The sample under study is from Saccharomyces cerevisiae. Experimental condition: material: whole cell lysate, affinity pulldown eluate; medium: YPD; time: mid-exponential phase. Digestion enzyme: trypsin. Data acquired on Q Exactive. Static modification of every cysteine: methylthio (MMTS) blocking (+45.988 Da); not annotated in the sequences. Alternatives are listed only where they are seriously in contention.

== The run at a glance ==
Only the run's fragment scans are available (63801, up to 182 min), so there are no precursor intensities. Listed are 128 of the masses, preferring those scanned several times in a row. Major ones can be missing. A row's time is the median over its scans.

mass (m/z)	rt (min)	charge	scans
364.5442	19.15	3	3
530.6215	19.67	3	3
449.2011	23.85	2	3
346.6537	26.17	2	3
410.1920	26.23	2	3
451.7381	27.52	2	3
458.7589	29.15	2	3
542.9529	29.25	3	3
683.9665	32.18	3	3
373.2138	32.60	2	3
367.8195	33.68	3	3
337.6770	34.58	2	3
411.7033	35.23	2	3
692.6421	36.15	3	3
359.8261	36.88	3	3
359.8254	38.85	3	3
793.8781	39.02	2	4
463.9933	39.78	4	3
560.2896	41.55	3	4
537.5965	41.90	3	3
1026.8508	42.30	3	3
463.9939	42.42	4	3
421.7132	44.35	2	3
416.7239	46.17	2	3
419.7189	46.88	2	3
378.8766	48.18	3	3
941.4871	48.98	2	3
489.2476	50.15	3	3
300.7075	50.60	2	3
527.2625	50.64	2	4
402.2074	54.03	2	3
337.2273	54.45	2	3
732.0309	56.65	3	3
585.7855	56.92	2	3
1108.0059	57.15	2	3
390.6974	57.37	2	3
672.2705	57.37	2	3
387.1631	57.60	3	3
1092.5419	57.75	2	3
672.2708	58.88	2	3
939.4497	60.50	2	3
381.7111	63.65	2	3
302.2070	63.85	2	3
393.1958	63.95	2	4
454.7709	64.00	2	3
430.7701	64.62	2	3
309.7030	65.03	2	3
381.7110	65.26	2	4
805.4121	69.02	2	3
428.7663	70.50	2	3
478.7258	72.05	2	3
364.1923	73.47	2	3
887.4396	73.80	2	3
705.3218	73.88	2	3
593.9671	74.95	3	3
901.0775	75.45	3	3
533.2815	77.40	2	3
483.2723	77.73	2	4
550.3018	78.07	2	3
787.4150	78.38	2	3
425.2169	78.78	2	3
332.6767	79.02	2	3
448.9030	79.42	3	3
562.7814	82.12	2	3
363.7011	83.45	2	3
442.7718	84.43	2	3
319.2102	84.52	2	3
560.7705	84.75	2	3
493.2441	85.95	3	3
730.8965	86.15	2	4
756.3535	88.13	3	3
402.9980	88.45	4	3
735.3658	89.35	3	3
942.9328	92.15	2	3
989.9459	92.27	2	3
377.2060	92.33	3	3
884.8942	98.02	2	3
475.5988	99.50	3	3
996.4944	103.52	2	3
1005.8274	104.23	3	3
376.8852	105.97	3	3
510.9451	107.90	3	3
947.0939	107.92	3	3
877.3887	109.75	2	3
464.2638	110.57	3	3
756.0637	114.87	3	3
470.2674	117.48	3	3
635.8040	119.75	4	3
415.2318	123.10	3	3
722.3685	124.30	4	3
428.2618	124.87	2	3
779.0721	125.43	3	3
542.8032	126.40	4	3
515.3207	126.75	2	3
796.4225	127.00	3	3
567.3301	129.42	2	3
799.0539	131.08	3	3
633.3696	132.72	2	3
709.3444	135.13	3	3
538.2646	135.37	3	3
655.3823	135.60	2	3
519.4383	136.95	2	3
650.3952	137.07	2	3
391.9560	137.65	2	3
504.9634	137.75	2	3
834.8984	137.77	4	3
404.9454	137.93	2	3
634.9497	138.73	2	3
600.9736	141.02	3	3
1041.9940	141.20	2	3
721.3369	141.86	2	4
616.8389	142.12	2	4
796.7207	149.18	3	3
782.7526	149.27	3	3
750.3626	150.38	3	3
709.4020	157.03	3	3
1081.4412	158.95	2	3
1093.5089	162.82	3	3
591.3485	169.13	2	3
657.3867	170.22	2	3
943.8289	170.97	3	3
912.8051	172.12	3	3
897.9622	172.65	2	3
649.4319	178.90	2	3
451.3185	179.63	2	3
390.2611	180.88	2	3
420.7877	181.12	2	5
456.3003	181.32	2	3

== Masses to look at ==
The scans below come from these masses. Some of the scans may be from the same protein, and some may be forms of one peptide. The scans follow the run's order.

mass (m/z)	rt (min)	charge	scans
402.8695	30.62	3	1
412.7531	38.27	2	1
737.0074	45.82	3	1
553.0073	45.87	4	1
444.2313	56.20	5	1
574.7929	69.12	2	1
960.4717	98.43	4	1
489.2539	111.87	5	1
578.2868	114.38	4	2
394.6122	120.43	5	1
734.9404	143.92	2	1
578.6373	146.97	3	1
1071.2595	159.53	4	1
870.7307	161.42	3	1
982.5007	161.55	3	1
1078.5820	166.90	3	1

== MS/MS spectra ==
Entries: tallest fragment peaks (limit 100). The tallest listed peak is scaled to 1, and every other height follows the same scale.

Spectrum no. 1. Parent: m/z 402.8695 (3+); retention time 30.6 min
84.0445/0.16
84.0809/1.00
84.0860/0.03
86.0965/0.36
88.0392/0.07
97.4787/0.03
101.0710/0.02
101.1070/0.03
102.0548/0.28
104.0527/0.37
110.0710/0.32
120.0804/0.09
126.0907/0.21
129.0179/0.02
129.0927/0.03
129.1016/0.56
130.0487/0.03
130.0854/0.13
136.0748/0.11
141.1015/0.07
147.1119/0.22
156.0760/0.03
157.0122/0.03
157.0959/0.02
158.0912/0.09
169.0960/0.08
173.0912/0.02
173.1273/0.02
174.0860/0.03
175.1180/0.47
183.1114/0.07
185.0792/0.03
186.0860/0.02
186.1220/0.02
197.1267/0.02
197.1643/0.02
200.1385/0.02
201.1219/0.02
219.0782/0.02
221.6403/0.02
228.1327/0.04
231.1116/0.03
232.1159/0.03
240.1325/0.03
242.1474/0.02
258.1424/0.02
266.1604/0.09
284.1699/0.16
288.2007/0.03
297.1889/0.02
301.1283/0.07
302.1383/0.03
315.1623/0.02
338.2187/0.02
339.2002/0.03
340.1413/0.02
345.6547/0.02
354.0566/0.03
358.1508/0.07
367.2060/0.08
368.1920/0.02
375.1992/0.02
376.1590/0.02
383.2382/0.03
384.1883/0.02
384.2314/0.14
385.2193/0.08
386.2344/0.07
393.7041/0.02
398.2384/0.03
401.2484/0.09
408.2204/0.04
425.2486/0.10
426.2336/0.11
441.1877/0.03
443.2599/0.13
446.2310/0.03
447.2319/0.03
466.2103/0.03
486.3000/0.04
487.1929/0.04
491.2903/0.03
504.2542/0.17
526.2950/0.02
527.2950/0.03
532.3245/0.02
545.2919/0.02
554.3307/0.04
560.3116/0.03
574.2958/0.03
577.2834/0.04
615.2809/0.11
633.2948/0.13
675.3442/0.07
Annotation: y1 = 147.11; y2 = 284.17; y3 = 447.23; y4 = 504.25; y5 = 633.29; b4 = 443.26; b5 = 574.30; y1-H2O = 129.10; y1-NH3 = 130.09; y2-H2O = 266.16; y5-H2O = 615.28; b3-H2O = 338.22; b3-NH3 = 339.20; b4-H2O = 425.25; b4-NH3 = 426.23; a1 = 101.11; internal-INS = 315.16; internal-GYH = 358.15; internal-EGYH = 487.19; imm(E-H2O) = 84.04; imm(K-NH3) = 84.08; imm(L/I) = 86.10; imm(E) = 102.05; imm(M) = 104.05; imm(H) = 110.07; imm(Y) = 136.07
Possible identities:
- KINSMEGYHK [confident, 99%]
From: Vacuolar membrane protein YNL058C (YNL058C, P53947) (or a close relative)

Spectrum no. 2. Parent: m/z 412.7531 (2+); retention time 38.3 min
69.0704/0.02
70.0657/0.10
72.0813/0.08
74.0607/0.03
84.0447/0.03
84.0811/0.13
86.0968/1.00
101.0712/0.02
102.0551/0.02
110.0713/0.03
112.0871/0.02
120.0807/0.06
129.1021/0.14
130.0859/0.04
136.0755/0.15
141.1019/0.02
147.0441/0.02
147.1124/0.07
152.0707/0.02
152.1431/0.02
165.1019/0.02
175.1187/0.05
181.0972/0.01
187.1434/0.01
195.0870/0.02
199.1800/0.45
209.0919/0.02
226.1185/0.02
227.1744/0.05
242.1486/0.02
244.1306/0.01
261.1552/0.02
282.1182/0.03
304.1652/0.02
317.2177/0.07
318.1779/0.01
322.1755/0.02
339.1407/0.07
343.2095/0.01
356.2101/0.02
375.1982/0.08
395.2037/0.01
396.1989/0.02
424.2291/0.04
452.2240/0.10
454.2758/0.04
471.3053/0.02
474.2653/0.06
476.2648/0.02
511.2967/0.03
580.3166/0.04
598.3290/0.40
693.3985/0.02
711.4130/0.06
Annotation: y1 = 147.11; y3 = 317.22; y4 = 454.28; y5 = 511.30; y6 = 598.33; y7 = 711.41; y7^2 = 356.21; b2 = 227.17; y1-H2O = 129.10; y1-NH3 = 130.09; y6-H2O = 580.32; y7-H2O = 693.40; a2 = 199.18; internal-GH = 195.09; internal-SGH = 282.12; internal-SGHG = 339.14; internal-ISGH = 395.20; imm(K-NH3) = 84.08; imm(L/I) = 86.10; imm(H) = 110.07
Possible identities:
- LISGHGLK [confident, 99%]
From: Tricalbin-3 (TCB3, Q03640)

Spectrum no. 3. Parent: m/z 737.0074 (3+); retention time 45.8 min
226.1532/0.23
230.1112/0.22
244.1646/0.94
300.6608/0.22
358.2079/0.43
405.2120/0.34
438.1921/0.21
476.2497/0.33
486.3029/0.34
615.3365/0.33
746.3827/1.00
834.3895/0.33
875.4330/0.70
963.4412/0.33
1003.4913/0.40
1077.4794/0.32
Annotation: y2 = 244.16; y3 = 358.21; y4 = 486.30; y5 = 615.34; y6 = 746.38; y7 = 875.43; y8 = 1003.49; b3 = 405.21; b4 = 476.25; b7 = 834.39; b8 = 963.44; b9 = 1077.48; y2-H2O = 226.15; b4-NH3^2 = 230.11
Possible identities:
- KFEATQEENEQEMEKNPK [confident, 99%]
From: Tricalbin-3 (TCB3, Q03640)

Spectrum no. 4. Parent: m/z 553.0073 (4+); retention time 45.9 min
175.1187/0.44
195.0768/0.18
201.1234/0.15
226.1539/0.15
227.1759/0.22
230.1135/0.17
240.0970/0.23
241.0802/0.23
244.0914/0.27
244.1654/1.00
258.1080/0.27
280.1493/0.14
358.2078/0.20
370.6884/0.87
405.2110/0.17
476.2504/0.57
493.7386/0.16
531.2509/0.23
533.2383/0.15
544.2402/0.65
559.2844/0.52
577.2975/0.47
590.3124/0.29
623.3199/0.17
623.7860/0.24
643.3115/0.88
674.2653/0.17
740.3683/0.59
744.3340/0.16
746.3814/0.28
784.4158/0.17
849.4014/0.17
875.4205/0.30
The same neutral mass as scan 3, in a different charge state and at about the same time. Recurring here: that scan's b3, b4, y2, y3, y6 and y7.
Annotation: y2 = 244.17; y3 = 358.21; y6 = 746.38; y7 = 875.42; y10^2 = 623.79; b3 = 405.21; b4 = 476.25; b5 = 577.30; y2-H2O = 226.15; y8-NH3^2 = 493.74; b4-NH3^2 = 230.11; b5-H2O = 559.28; b5-H2O^2 = 280.15; internal-QE-H2O = 240.10; internal-EN = 244.09; internal-QE = 258.11
Possible identities:
- KFEATQEENEQEMEKNPK [probable, 90%]
From: Tricalbin-3 (TCB3, Q03640)

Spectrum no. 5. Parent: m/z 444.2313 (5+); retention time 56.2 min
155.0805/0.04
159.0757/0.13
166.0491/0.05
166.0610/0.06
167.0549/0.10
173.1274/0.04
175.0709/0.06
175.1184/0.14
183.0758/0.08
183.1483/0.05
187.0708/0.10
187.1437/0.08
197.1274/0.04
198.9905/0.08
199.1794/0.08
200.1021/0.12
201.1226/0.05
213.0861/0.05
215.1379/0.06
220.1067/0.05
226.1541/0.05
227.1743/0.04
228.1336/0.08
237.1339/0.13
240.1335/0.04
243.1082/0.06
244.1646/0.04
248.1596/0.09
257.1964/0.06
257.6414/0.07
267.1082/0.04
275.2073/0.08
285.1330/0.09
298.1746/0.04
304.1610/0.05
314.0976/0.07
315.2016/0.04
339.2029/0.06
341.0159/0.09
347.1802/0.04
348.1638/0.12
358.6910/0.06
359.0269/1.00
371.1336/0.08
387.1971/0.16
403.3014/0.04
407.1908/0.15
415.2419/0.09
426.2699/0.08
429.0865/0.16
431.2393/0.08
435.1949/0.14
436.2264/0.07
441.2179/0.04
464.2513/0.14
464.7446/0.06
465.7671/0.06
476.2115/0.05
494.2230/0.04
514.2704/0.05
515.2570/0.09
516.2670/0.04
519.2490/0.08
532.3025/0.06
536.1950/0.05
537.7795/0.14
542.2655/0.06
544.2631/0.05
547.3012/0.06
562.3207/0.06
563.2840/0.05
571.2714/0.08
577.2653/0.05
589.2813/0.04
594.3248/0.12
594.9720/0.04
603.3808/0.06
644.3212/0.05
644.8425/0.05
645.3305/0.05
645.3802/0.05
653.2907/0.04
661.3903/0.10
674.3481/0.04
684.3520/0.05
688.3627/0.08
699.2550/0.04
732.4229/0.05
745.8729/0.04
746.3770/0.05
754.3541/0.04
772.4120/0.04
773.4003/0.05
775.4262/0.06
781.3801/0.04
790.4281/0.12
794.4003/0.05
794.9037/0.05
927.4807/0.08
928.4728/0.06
Annotation: y2 = 275.21; y3 = 403.30; y5 = 661.39; y6 = 790.43; y7 = 927.48; y7^2 = 464.25; y8^2 = 537.78; y9^2 = 594.32; y10^2 = 644.84; y11^2 = 688.36; y12^2 = 745.87; y13^2 = 794.40; b2 = 200.10; b4 = 436.23; y2-H2O = 257.20; y6-H2O = 772.41; y6-NH3 = 773.40; b2-NH3 = 183.08; b11-H2O^2 = 563.28; y12^2 13C = 746.38; y13^2 13C = 794.90
Possible identities:
- AQVHPPPDSTLFHEEEKKK [confident, 99%]
From: Tricalbin-3 (TCB3, Q03640)

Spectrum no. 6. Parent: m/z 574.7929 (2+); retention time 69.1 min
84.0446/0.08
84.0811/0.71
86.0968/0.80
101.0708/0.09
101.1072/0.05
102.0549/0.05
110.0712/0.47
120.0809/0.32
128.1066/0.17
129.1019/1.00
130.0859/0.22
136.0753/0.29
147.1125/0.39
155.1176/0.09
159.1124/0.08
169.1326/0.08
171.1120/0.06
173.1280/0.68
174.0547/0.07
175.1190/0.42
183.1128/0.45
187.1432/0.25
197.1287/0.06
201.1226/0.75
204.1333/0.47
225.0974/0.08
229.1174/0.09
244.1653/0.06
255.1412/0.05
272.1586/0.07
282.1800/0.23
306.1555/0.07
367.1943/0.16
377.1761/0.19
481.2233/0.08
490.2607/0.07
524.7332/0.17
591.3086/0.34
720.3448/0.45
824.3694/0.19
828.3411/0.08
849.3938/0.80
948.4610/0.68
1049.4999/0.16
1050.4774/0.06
Annotation: y1 = 175.12; y3 = 377.18; y4 = 490.26; y5 = 591.31; y6 = 720.34; y7 = 849.39; y8 = 948.46; y9 = 1049.50; b2 = 201.12; b2-H2O = 183.11; b3-H2O = 282.18; a2 = 173.13; internal-VE = 229.12; imm(E-H2O) = 84.04; imm(L/I) = 86.10; imm(E) = 102.05
Possible identities:
- VTVEETLSDR [confident, 99%]
From: Tricalbin-3 (TCB3, Q03640)

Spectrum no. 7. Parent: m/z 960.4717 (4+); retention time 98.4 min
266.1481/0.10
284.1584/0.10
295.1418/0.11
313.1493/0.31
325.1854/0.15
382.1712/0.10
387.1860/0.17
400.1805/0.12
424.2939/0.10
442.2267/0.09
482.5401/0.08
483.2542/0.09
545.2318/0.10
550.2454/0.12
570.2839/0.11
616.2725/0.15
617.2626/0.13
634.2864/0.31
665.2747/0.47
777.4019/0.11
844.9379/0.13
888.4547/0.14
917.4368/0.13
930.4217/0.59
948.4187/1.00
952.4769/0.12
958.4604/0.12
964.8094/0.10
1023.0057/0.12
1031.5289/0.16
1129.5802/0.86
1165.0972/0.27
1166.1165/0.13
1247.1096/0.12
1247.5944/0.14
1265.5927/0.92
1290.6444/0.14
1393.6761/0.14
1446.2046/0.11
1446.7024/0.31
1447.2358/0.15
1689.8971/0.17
Annotation: y9 = 952.48; y12 = 1265.59; y13 = 1393.68; y16^2 = 844.94; y17^2 = 888.45; y20^2 = 1031.53; y22^2 = 1129.58; y23^2 = 1165.10; y28^2 = 1446.20; b4 = 387.19; b5 = 550.25; b6 = 665.27; b9 = 948.42; y12-H2O = 1247.59; y20-NH3^2 = 1023.01; b9-H2O = 930.42; internal-PSV-H2O = 266.15; internal-PSV = 284.16; internal-PNT = 313.15; internal-PVQ = 325.19; internal-PNTS = 400.18; internal-KPTD = 442.23; internal-PVQSA = 483.25; internal-PVQSAS = 570.28; y28^2 13C = 1446.70
Possible identities:
- ASLDYDPSVPNTSYAPVQSASPVVKPTDNTSSSSNKK [probable, 90%]
From: Tricalbin-3 (TCB3, Q03640)

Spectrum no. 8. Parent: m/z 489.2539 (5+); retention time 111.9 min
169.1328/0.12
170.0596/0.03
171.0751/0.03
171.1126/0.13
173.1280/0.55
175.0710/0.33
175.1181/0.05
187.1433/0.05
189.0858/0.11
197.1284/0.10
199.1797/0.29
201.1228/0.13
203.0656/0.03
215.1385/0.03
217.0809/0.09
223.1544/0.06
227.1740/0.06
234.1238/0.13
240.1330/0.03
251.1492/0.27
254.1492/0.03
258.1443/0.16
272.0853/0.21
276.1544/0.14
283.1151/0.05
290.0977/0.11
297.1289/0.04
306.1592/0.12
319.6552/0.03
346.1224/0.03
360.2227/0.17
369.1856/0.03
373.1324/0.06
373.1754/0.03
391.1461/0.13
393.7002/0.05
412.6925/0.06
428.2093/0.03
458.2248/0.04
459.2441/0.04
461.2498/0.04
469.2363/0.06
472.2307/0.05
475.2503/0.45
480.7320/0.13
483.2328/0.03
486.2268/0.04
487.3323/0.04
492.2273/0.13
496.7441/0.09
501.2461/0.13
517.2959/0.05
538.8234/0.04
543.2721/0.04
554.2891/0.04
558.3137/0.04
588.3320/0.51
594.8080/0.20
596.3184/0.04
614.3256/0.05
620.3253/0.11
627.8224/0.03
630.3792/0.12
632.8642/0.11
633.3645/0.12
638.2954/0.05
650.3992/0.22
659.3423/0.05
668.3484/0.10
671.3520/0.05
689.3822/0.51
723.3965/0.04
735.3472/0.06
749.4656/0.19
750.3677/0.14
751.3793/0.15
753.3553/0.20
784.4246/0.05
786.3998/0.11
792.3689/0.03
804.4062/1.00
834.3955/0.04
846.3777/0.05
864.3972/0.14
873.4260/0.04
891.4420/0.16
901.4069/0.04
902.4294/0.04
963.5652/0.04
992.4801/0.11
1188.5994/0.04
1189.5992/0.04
Annotation: y2 = 276.15; y4 = 492.23; y5 = 620.33; y6 = 735.35; y7 = 864.40; y8 = 992.48; y8^2 = 496.74; y10 = 1188.60; y10^2 = 594.81; y11^2 = 668.35; b2 = 171.11; b6 = 671.35; b7 = 784.42; b8^2 = 461.25; b9^2 = 554.29; b10^2 = 627.82; y2-H2O = 258.14; y7-H2O = 846.38; y11-H2O^2 = 659.34; y10 13C = 1189.60
Possible identities:
- GILHYSLHWFPVKEDKSEEK [confident, 99%]
From: Tricalbin-3 (TCB3, Q03640)

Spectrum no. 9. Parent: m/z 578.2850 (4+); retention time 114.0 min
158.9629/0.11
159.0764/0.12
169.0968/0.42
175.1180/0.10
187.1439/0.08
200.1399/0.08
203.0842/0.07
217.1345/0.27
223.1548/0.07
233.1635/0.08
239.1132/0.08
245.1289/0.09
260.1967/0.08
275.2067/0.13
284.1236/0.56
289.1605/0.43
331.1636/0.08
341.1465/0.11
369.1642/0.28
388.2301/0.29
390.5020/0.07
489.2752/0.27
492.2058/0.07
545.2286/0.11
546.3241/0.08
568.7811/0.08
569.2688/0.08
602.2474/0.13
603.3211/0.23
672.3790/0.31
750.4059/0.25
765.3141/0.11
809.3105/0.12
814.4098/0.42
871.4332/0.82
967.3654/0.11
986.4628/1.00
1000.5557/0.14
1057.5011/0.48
Annotation: y2 = 275.21; y6 = 750.41; y8 = 1000.56; y11^2 = 672.38; b2 = 159.08; b5 = 545.23; b6 = 602.25; b7 = 765.31; b9 = 967.37
Possible identities:
- SADRN[+0.9840]GYSDPFVHIFVNDKK [probable, 85%]
From: Tricalbin-3 (TCB3, Q03640)

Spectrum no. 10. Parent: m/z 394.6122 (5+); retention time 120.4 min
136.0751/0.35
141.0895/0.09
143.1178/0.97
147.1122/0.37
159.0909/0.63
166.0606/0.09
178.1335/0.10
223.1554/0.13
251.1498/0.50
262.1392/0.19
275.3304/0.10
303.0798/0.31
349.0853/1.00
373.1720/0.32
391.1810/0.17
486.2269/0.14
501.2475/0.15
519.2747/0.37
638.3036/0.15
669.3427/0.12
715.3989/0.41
Relative to scan 8, this peptide measures about 473.21 Da lighter. Shifted by that mass: that scan's y5 to 147.11 (y1 here), y6 to 262.14 (y2 here), y7 to 391.18 (y3 here), y8 to 519.27 (y4 here), y10 to 715.40 (y6 here).
Annotation: y1 = 147.11; y2 = 262.14; y3 = 391.18; y4 = 519.27; y6 = 715.40; y3-H2O = 373.17; a2 = 143.12; internal-LH-CO = 223.16; internal-LH = 251.15; internal-LHYS = 501.25; imm(Y) = 136.08; imm(W) = 159.09
Possible identities:
- GILHYSLHWFPVKEDK [probable, 90%]
From: Tricalbin-3 (TCB3, Q03640)

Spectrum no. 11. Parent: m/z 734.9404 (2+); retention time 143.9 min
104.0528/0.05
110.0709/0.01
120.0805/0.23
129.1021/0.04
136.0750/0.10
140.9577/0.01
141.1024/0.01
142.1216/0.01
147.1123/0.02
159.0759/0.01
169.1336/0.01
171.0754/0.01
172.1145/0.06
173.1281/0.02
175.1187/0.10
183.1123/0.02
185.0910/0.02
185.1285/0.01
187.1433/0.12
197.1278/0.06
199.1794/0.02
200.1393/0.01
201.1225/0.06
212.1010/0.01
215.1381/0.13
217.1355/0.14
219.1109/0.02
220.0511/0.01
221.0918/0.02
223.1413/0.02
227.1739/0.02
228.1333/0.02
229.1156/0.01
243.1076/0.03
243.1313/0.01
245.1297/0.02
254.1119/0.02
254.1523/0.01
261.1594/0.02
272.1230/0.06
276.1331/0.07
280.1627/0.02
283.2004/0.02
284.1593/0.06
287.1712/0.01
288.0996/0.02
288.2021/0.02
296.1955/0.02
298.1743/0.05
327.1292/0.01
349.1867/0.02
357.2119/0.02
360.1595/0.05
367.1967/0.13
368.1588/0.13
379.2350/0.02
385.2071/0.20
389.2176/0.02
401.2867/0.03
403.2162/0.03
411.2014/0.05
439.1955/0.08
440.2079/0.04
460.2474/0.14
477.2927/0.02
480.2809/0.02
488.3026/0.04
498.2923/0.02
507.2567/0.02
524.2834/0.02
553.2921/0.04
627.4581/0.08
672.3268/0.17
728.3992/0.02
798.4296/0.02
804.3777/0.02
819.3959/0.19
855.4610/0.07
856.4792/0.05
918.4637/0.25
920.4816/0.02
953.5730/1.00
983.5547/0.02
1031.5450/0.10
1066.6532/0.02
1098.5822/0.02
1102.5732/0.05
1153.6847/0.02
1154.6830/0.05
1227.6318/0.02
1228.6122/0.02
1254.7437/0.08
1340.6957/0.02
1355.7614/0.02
Annotation: y1 = 175.12; y2 = 288.20; y3 = 401.29; y5 = 627.46; y8 = 953.57; y8^2 = 477.29; y9 = 1066.65; y10 = 1153.68; y11 = 1254.74; b2 = 215.14; b4 = 403.22; b2-H2O = 197.13; b3-H2O = 298.17; b4-H2O = 385.21; b5-H2O = 498.29; a2 = 187.14; internal-PND = 327.13; internal-PNDLI = 553.29
Possible identities:
- ITTSIPNDLIILR [confident, 99%]
From: Uncharacterized protein YGR122W (YGR122W, P53272)
Probably mixed in: YGFAIVFPDTSPR/2 at m/z 735.37, with b2 = 221.09; b3 = 368.16; b4 = 439.20; y4 = 460.25; y6 = 672.33; y7 = 819.40; y8 = 918.46; y9 = 1031.55

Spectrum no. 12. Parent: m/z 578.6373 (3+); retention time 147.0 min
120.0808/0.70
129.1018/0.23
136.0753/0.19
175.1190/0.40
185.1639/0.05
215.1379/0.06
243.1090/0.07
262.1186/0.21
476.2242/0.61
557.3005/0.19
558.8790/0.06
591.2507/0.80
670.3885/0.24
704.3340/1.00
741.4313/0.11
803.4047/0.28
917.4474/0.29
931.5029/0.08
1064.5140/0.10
Annotation: y1 = 175.12; y3 = 476.22; y4 = 591.25; y5 = 704.33; y6 = 803.40; y7 = 917.45; y8 = 1064.51; b5 = 557.30; b6 = 670.39; b8 = 931.50; internal-NQ = 243.11; internal-FN = 262.12; imm(F) = 120.08
Possible identities:
- SKNQVIFNVLDWDR [confident, 98%]
From: Tricalbin-3 (TCB3, Q03640)

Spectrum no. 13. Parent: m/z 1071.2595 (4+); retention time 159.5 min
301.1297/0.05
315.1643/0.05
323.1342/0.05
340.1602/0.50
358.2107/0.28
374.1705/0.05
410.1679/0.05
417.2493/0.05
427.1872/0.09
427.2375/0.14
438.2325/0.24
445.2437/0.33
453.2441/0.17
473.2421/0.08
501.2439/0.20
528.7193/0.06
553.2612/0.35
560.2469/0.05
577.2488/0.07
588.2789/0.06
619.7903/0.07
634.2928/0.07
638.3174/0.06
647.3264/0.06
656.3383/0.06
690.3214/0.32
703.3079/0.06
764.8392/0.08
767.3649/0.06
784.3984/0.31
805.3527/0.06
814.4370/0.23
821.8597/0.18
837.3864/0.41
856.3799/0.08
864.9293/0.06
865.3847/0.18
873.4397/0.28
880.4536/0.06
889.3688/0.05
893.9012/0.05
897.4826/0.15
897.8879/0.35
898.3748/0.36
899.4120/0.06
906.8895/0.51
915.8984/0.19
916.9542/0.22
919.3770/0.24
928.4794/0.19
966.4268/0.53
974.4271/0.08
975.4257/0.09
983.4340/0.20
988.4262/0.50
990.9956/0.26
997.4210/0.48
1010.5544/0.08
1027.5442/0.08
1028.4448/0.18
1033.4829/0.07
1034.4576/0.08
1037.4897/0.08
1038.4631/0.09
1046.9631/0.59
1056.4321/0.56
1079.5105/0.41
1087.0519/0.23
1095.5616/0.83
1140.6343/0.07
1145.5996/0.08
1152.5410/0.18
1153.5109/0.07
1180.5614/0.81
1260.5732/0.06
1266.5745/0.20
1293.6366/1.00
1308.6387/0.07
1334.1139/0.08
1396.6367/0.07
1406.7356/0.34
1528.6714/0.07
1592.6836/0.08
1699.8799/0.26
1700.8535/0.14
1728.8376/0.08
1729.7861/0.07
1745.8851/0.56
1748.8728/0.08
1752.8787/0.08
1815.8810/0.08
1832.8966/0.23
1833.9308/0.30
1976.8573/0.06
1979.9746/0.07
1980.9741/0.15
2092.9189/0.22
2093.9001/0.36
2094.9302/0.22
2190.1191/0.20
Annotation: y3 = 438.23; y4 = 553.26; y5 = 690.32; y6 = 837.39; y7 = 966.43; y8 = 1079.51; y9 = 1180.56; y10 = 1293.64; y10^2 = 647.33; y11 = 1406.74; y14 = 1745.89; y14^2 = 873.44; y15 = 1832.90; y15^2 = 916.95; y16 = 1979.97; y18 = 2190.12; y18^2 = 1095.56; b4 = 501.24; b5 = 588.28; b6 = 703.31; b8 = 919.38; b9 = 1056.43; b9^2 = 528.72; b10^2 = 577.25; b11 = 1266.57; b13 = 1528.67; b13^2 = 764.84; b14^2 = 821.86; b15^2 = 865.38; b16^2 = 915.90; b17^2 = 997.42; b18 = 2092.92; b18^2 = 1046.96; y10-H2O^2 = 638.32; y14-NH3 = 1728.84; y14-NH3^2 = 864.93; y15-NH3 = 1815.88; y18-NH3^2 = 1087.05; b15-H2O^2 = 856.38; b16-H2O^2 = 906.89; b17-NH3 = 1976.86; b17-H2O^2 = 988.43; b18-NH3^2 = 1038.46; b22-NH3^2 = 1260.57; a9 = 1028.44; internal-YH = 301.13; internal-PNQ = 340.16; internal-PIF = 358.21; internal-PIFS = 445.24; internal-PNQI = 453.24; internal-PIFD = 473.24; internal-PIFSPN = 656.34; y16 13C = 1980.97
Possible identities:
- SIYHSDTDHPIFDNSTYVPIFSPNQILTLEFHDYQK [probable, 90%]
From: Tricalbin-3 (TCB3, Q03640)

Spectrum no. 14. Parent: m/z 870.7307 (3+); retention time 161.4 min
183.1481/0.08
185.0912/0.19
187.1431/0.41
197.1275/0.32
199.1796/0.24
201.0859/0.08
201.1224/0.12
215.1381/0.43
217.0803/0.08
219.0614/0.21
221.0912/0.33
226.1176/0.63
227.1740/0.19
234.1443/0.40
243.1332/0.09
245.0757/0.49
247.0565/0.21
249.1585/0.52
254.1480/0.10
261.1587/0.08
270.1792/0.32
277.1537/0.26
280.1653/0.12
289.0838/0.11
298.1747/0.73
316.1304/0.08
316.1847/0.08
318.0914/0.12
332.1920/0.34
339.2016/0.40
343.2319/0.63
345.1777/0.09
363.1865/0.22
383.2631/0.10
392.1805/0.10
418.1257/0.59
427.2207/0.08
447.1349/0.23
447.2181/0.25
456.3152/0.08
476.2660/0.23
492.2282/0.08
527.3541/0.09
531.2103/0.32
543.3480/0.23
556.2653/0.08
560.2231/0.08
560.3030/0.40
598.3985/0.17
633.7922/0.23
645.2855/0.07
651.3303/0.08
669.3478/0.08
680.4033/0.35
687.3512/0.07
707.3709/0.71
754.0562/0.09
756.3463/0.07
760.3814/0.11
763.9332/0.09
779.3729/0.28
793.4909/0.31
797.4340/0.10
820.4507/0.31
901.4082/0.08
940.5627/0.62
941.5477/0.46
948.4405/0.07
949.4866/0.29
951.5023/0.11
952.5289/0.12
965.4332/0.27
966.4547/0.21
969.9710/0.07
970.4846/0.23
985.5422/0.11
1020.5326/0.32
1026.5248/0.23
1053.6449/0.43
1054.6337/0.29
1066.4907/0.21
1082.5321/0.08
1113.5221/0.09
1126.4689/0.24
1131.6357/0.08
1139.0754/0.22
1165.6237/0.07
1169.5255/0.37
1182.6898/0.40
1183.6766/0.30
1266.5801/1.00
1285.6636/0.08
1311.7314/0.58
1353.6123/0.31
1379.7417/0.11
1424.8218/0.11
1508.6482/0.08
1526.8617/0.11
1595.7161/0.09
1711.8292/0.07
Annotation: y3 = 332.19; y4 = 447.22; y5 = 560.30; y6 = 707.37; y7 = 820.45; y8 = 949.49; y9 = 1020.53; y10 = 1169.53; y11 = 1266.58; y11^2 = 633.79; y12 = 1353.61; y18^2 = 965.43; b2 = 277.15; b3 = 392.18; b11-H2O = 1126.47; a2 = 249.16; internal-LSP-H2O = 280.17; internal-LSP = 298.17; internal-PCA = 318.09; internal-GSLS = 345.18; internal-PCAE = 447.13
Possible identities:
- YLDTTSSMTGSLSPCAELFIDGQK [confident, 99%]
From: Tricalbin-3 (TCB3, Q03640)

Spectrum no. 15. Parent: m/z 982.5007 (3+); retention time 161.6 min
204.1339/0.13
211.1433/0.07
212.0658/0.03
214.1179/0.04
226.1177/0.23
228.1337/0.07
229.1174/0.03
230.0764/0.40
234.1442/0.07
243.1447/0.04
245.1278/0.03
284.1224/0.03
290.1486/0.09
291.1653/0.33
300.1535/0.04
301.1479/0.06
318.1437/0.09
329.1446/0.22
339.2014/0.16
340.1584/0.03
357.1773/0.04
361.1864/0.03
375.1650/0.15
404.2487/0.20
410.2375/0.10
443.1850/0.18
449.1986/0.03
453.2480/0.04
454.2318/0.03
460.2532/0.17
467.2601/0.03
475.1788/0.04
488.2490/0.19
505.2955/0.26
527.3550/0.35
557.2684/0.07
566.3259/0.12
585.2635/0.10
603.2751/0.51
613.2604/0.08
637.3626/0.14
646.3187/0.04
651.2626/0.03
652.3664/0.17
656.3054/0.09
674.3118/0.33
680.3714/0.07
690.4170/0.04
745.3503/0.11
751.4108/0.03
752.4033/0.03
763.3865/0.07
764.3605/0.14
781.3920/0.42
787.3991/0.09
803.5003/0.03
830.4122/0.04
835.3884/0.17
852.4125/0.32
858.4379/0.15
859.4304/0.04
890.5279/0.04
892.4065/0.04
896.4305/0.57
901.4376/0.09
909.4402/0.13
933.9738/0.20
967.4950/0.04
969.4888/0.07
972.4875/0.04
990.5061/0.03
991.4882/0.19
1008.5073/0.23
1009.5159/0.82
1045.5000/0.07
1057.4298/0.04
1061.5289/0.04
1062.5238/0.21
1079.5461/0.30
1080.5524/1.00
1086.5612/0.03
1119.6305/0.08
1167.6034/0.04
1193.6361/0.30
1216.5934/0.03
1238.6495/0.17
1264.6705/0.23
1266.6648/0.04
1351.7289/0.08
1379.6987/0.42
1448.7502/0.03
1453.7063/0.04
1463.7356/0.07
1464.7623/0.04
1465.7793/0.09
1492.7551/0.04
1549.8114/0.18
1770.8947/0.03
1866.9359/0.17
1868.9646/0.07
Annotation: y2 = 234.14; y3 = 291.17; y4 = 404.25; y5 = 505.30; y6 = 652.37; y8 = 896.43; y9 = 1009.52; y10 = 1080.55; y11 = 1193.64; y12 = 1264.67; y13 = 1379.70; y15 = 1549.81; y18 = 1866.94; y18^2 = 933.97; y19^2 = 969.49; b2 = 230.08; b3 = 329.14; b4 = 443.19; b8 = 852.41; b9 = 909.44; b10 = 1008.51; b11 = 1079.55; b15 = 1453.71; b2-H2O = 212.07; b7-NH3 = 764.36; b8-NH3 = 835.39; b9-NH3 = 892.41; b10-H2O = 990.51; b10-NH3 = 991.49; b11-H2O = 1061.53; b11-NH3 = 1062.52; b13-NH3 = 1216.59; a3 = 301.15; internal-NV = 214.12; internal-PQ = 226.12; internal-AGV = 228.13; internal-ID = 229.12; internal-IDA = 300.15; internal-PGY = 318.14; internal-PQL = 339.20; internal-NPQ = 340.16; internal-GIDA = 357.18; internal-PGYG = 375.17; internal-PQLA = 410.24; internal-YGID = 449.20; internal-PQLAG = 467.26; internal-PGYGI = 488.25; internal-PQLAGV = 566.33; internal-PGYGID = 603.28
Possible identities:
- DNVNPQLAGVAPGYGIDALAIDEFTLGSK [confident, 99%]
From: Tricalbin-3 (TCB3, Q03640)

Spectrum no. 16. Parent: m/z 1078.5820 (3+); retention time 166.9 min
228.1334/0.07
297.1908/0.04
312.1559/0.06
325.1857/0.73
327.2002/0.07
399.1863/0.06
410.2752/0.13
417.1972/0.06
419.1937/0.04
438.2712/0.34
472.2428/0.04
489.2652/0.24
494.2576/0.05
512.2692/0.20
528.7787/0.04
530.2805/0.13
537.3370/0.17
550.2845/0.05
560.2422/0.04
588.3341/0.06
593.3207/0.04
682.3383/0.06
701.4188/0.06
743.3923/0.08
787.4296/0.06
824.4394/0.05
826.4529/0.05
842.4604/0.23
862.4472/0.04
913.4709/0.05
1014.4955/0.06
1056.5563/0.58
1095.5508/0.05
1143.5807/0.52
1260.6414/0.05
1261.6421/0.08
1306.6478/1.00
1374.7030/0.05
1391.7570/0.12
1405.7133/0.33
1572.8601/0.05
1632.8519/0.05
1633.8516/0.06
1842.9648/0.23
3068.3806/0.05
Annotation: y4 = 489.27; y5 = 588.33; y6 = 701.42; y9 = 1056.56; y9^2 = 528.78; y10 = 1143.58; y11 = 1306.65; y12 = 1405.71; y14 = 1632.85; b4 = 417.20; b5 = 530.28; b7 = 743.39; b8 = 842.46; y4-NH3 = 472.24; b3-H2O = 312.16; b4-H2O = 399.19; b5-H2O = 512.27; b12-H2O = 1260.64; b13-NH3 = 1374.70; internal-IN = 228.13; internal-PIN = 325.19; internal-IVN = 327.20; internal-IPIN = 438.27; internal-PINLV = 537.34; internal-PEELVN = 682.34; y14 13C = 1633.85
Possible identities:
- VTESIVNVSTTFIPINLVYSPEELVNVEK [probable, 90%]
From: Tricalbin-3 (TCB3, Q03640)

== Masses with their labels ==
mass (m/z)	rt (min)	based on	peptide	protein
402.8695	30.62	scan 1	KINSMEGYHK	YNL058C (or a close relative)
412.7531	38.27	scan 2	LISGHGLK	TCB3
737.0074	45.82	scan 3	KFEATQEENEQEMEKNPK	TCB3
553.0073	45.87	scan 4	KFEATQEENEQEMEKNPK	TCB3
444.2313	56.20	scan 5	AQVHPPPDSTLFHEEEKKK	TCB3
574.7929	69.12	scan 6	VTVEETLSDR	TCB3
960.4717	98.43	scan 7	ASLDYDPSVPNTSYAPVQSASPVVKPTDNTSSSSNKK	TCB3
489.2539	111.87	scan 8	GILHYSLHWFPVKEDKSEEK	TCB3
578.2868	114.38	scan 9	SADRN[+0.9840]GYSDPFVHIFVNDKK	TCB3
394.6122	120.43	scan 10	GILHYSLHWFPVKEDK	TCB3
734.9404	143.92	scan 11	ITTSIPNDLIILR	YGR122W
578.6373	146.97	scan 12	SKNQVIFNVLDWDR	TCB3
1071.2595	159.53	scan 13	SIYHSDTDHPIFDNSTYVPIFSPNQILTLEFHDYQK	TCB3
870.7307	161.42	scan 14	YLDTTSSMTGSLSPCAELFIDGQK	TCB3
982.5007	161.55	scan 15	DNVNPQLAGVAPGYGIDALAIDEFTLGSK	TCB3
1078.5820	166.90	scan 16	VTESIVNVSTTFIPINLVYSPEELVNVEK	TCB3

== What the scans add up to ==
- Scans 2, 3, 4, 5, 6, 7, 8, 9, 10, 12, 13, 14, 15 and 16: 13 peptides of Tricalbin-3 (TCB3, Q03640). These scans cover residues 6-24, 263-272, 300-328, 607-626, 674-697, 835-870, 918-946, 957-974, 1140-1167, 1194-1207 and 1353-1389 of its 1545 residues.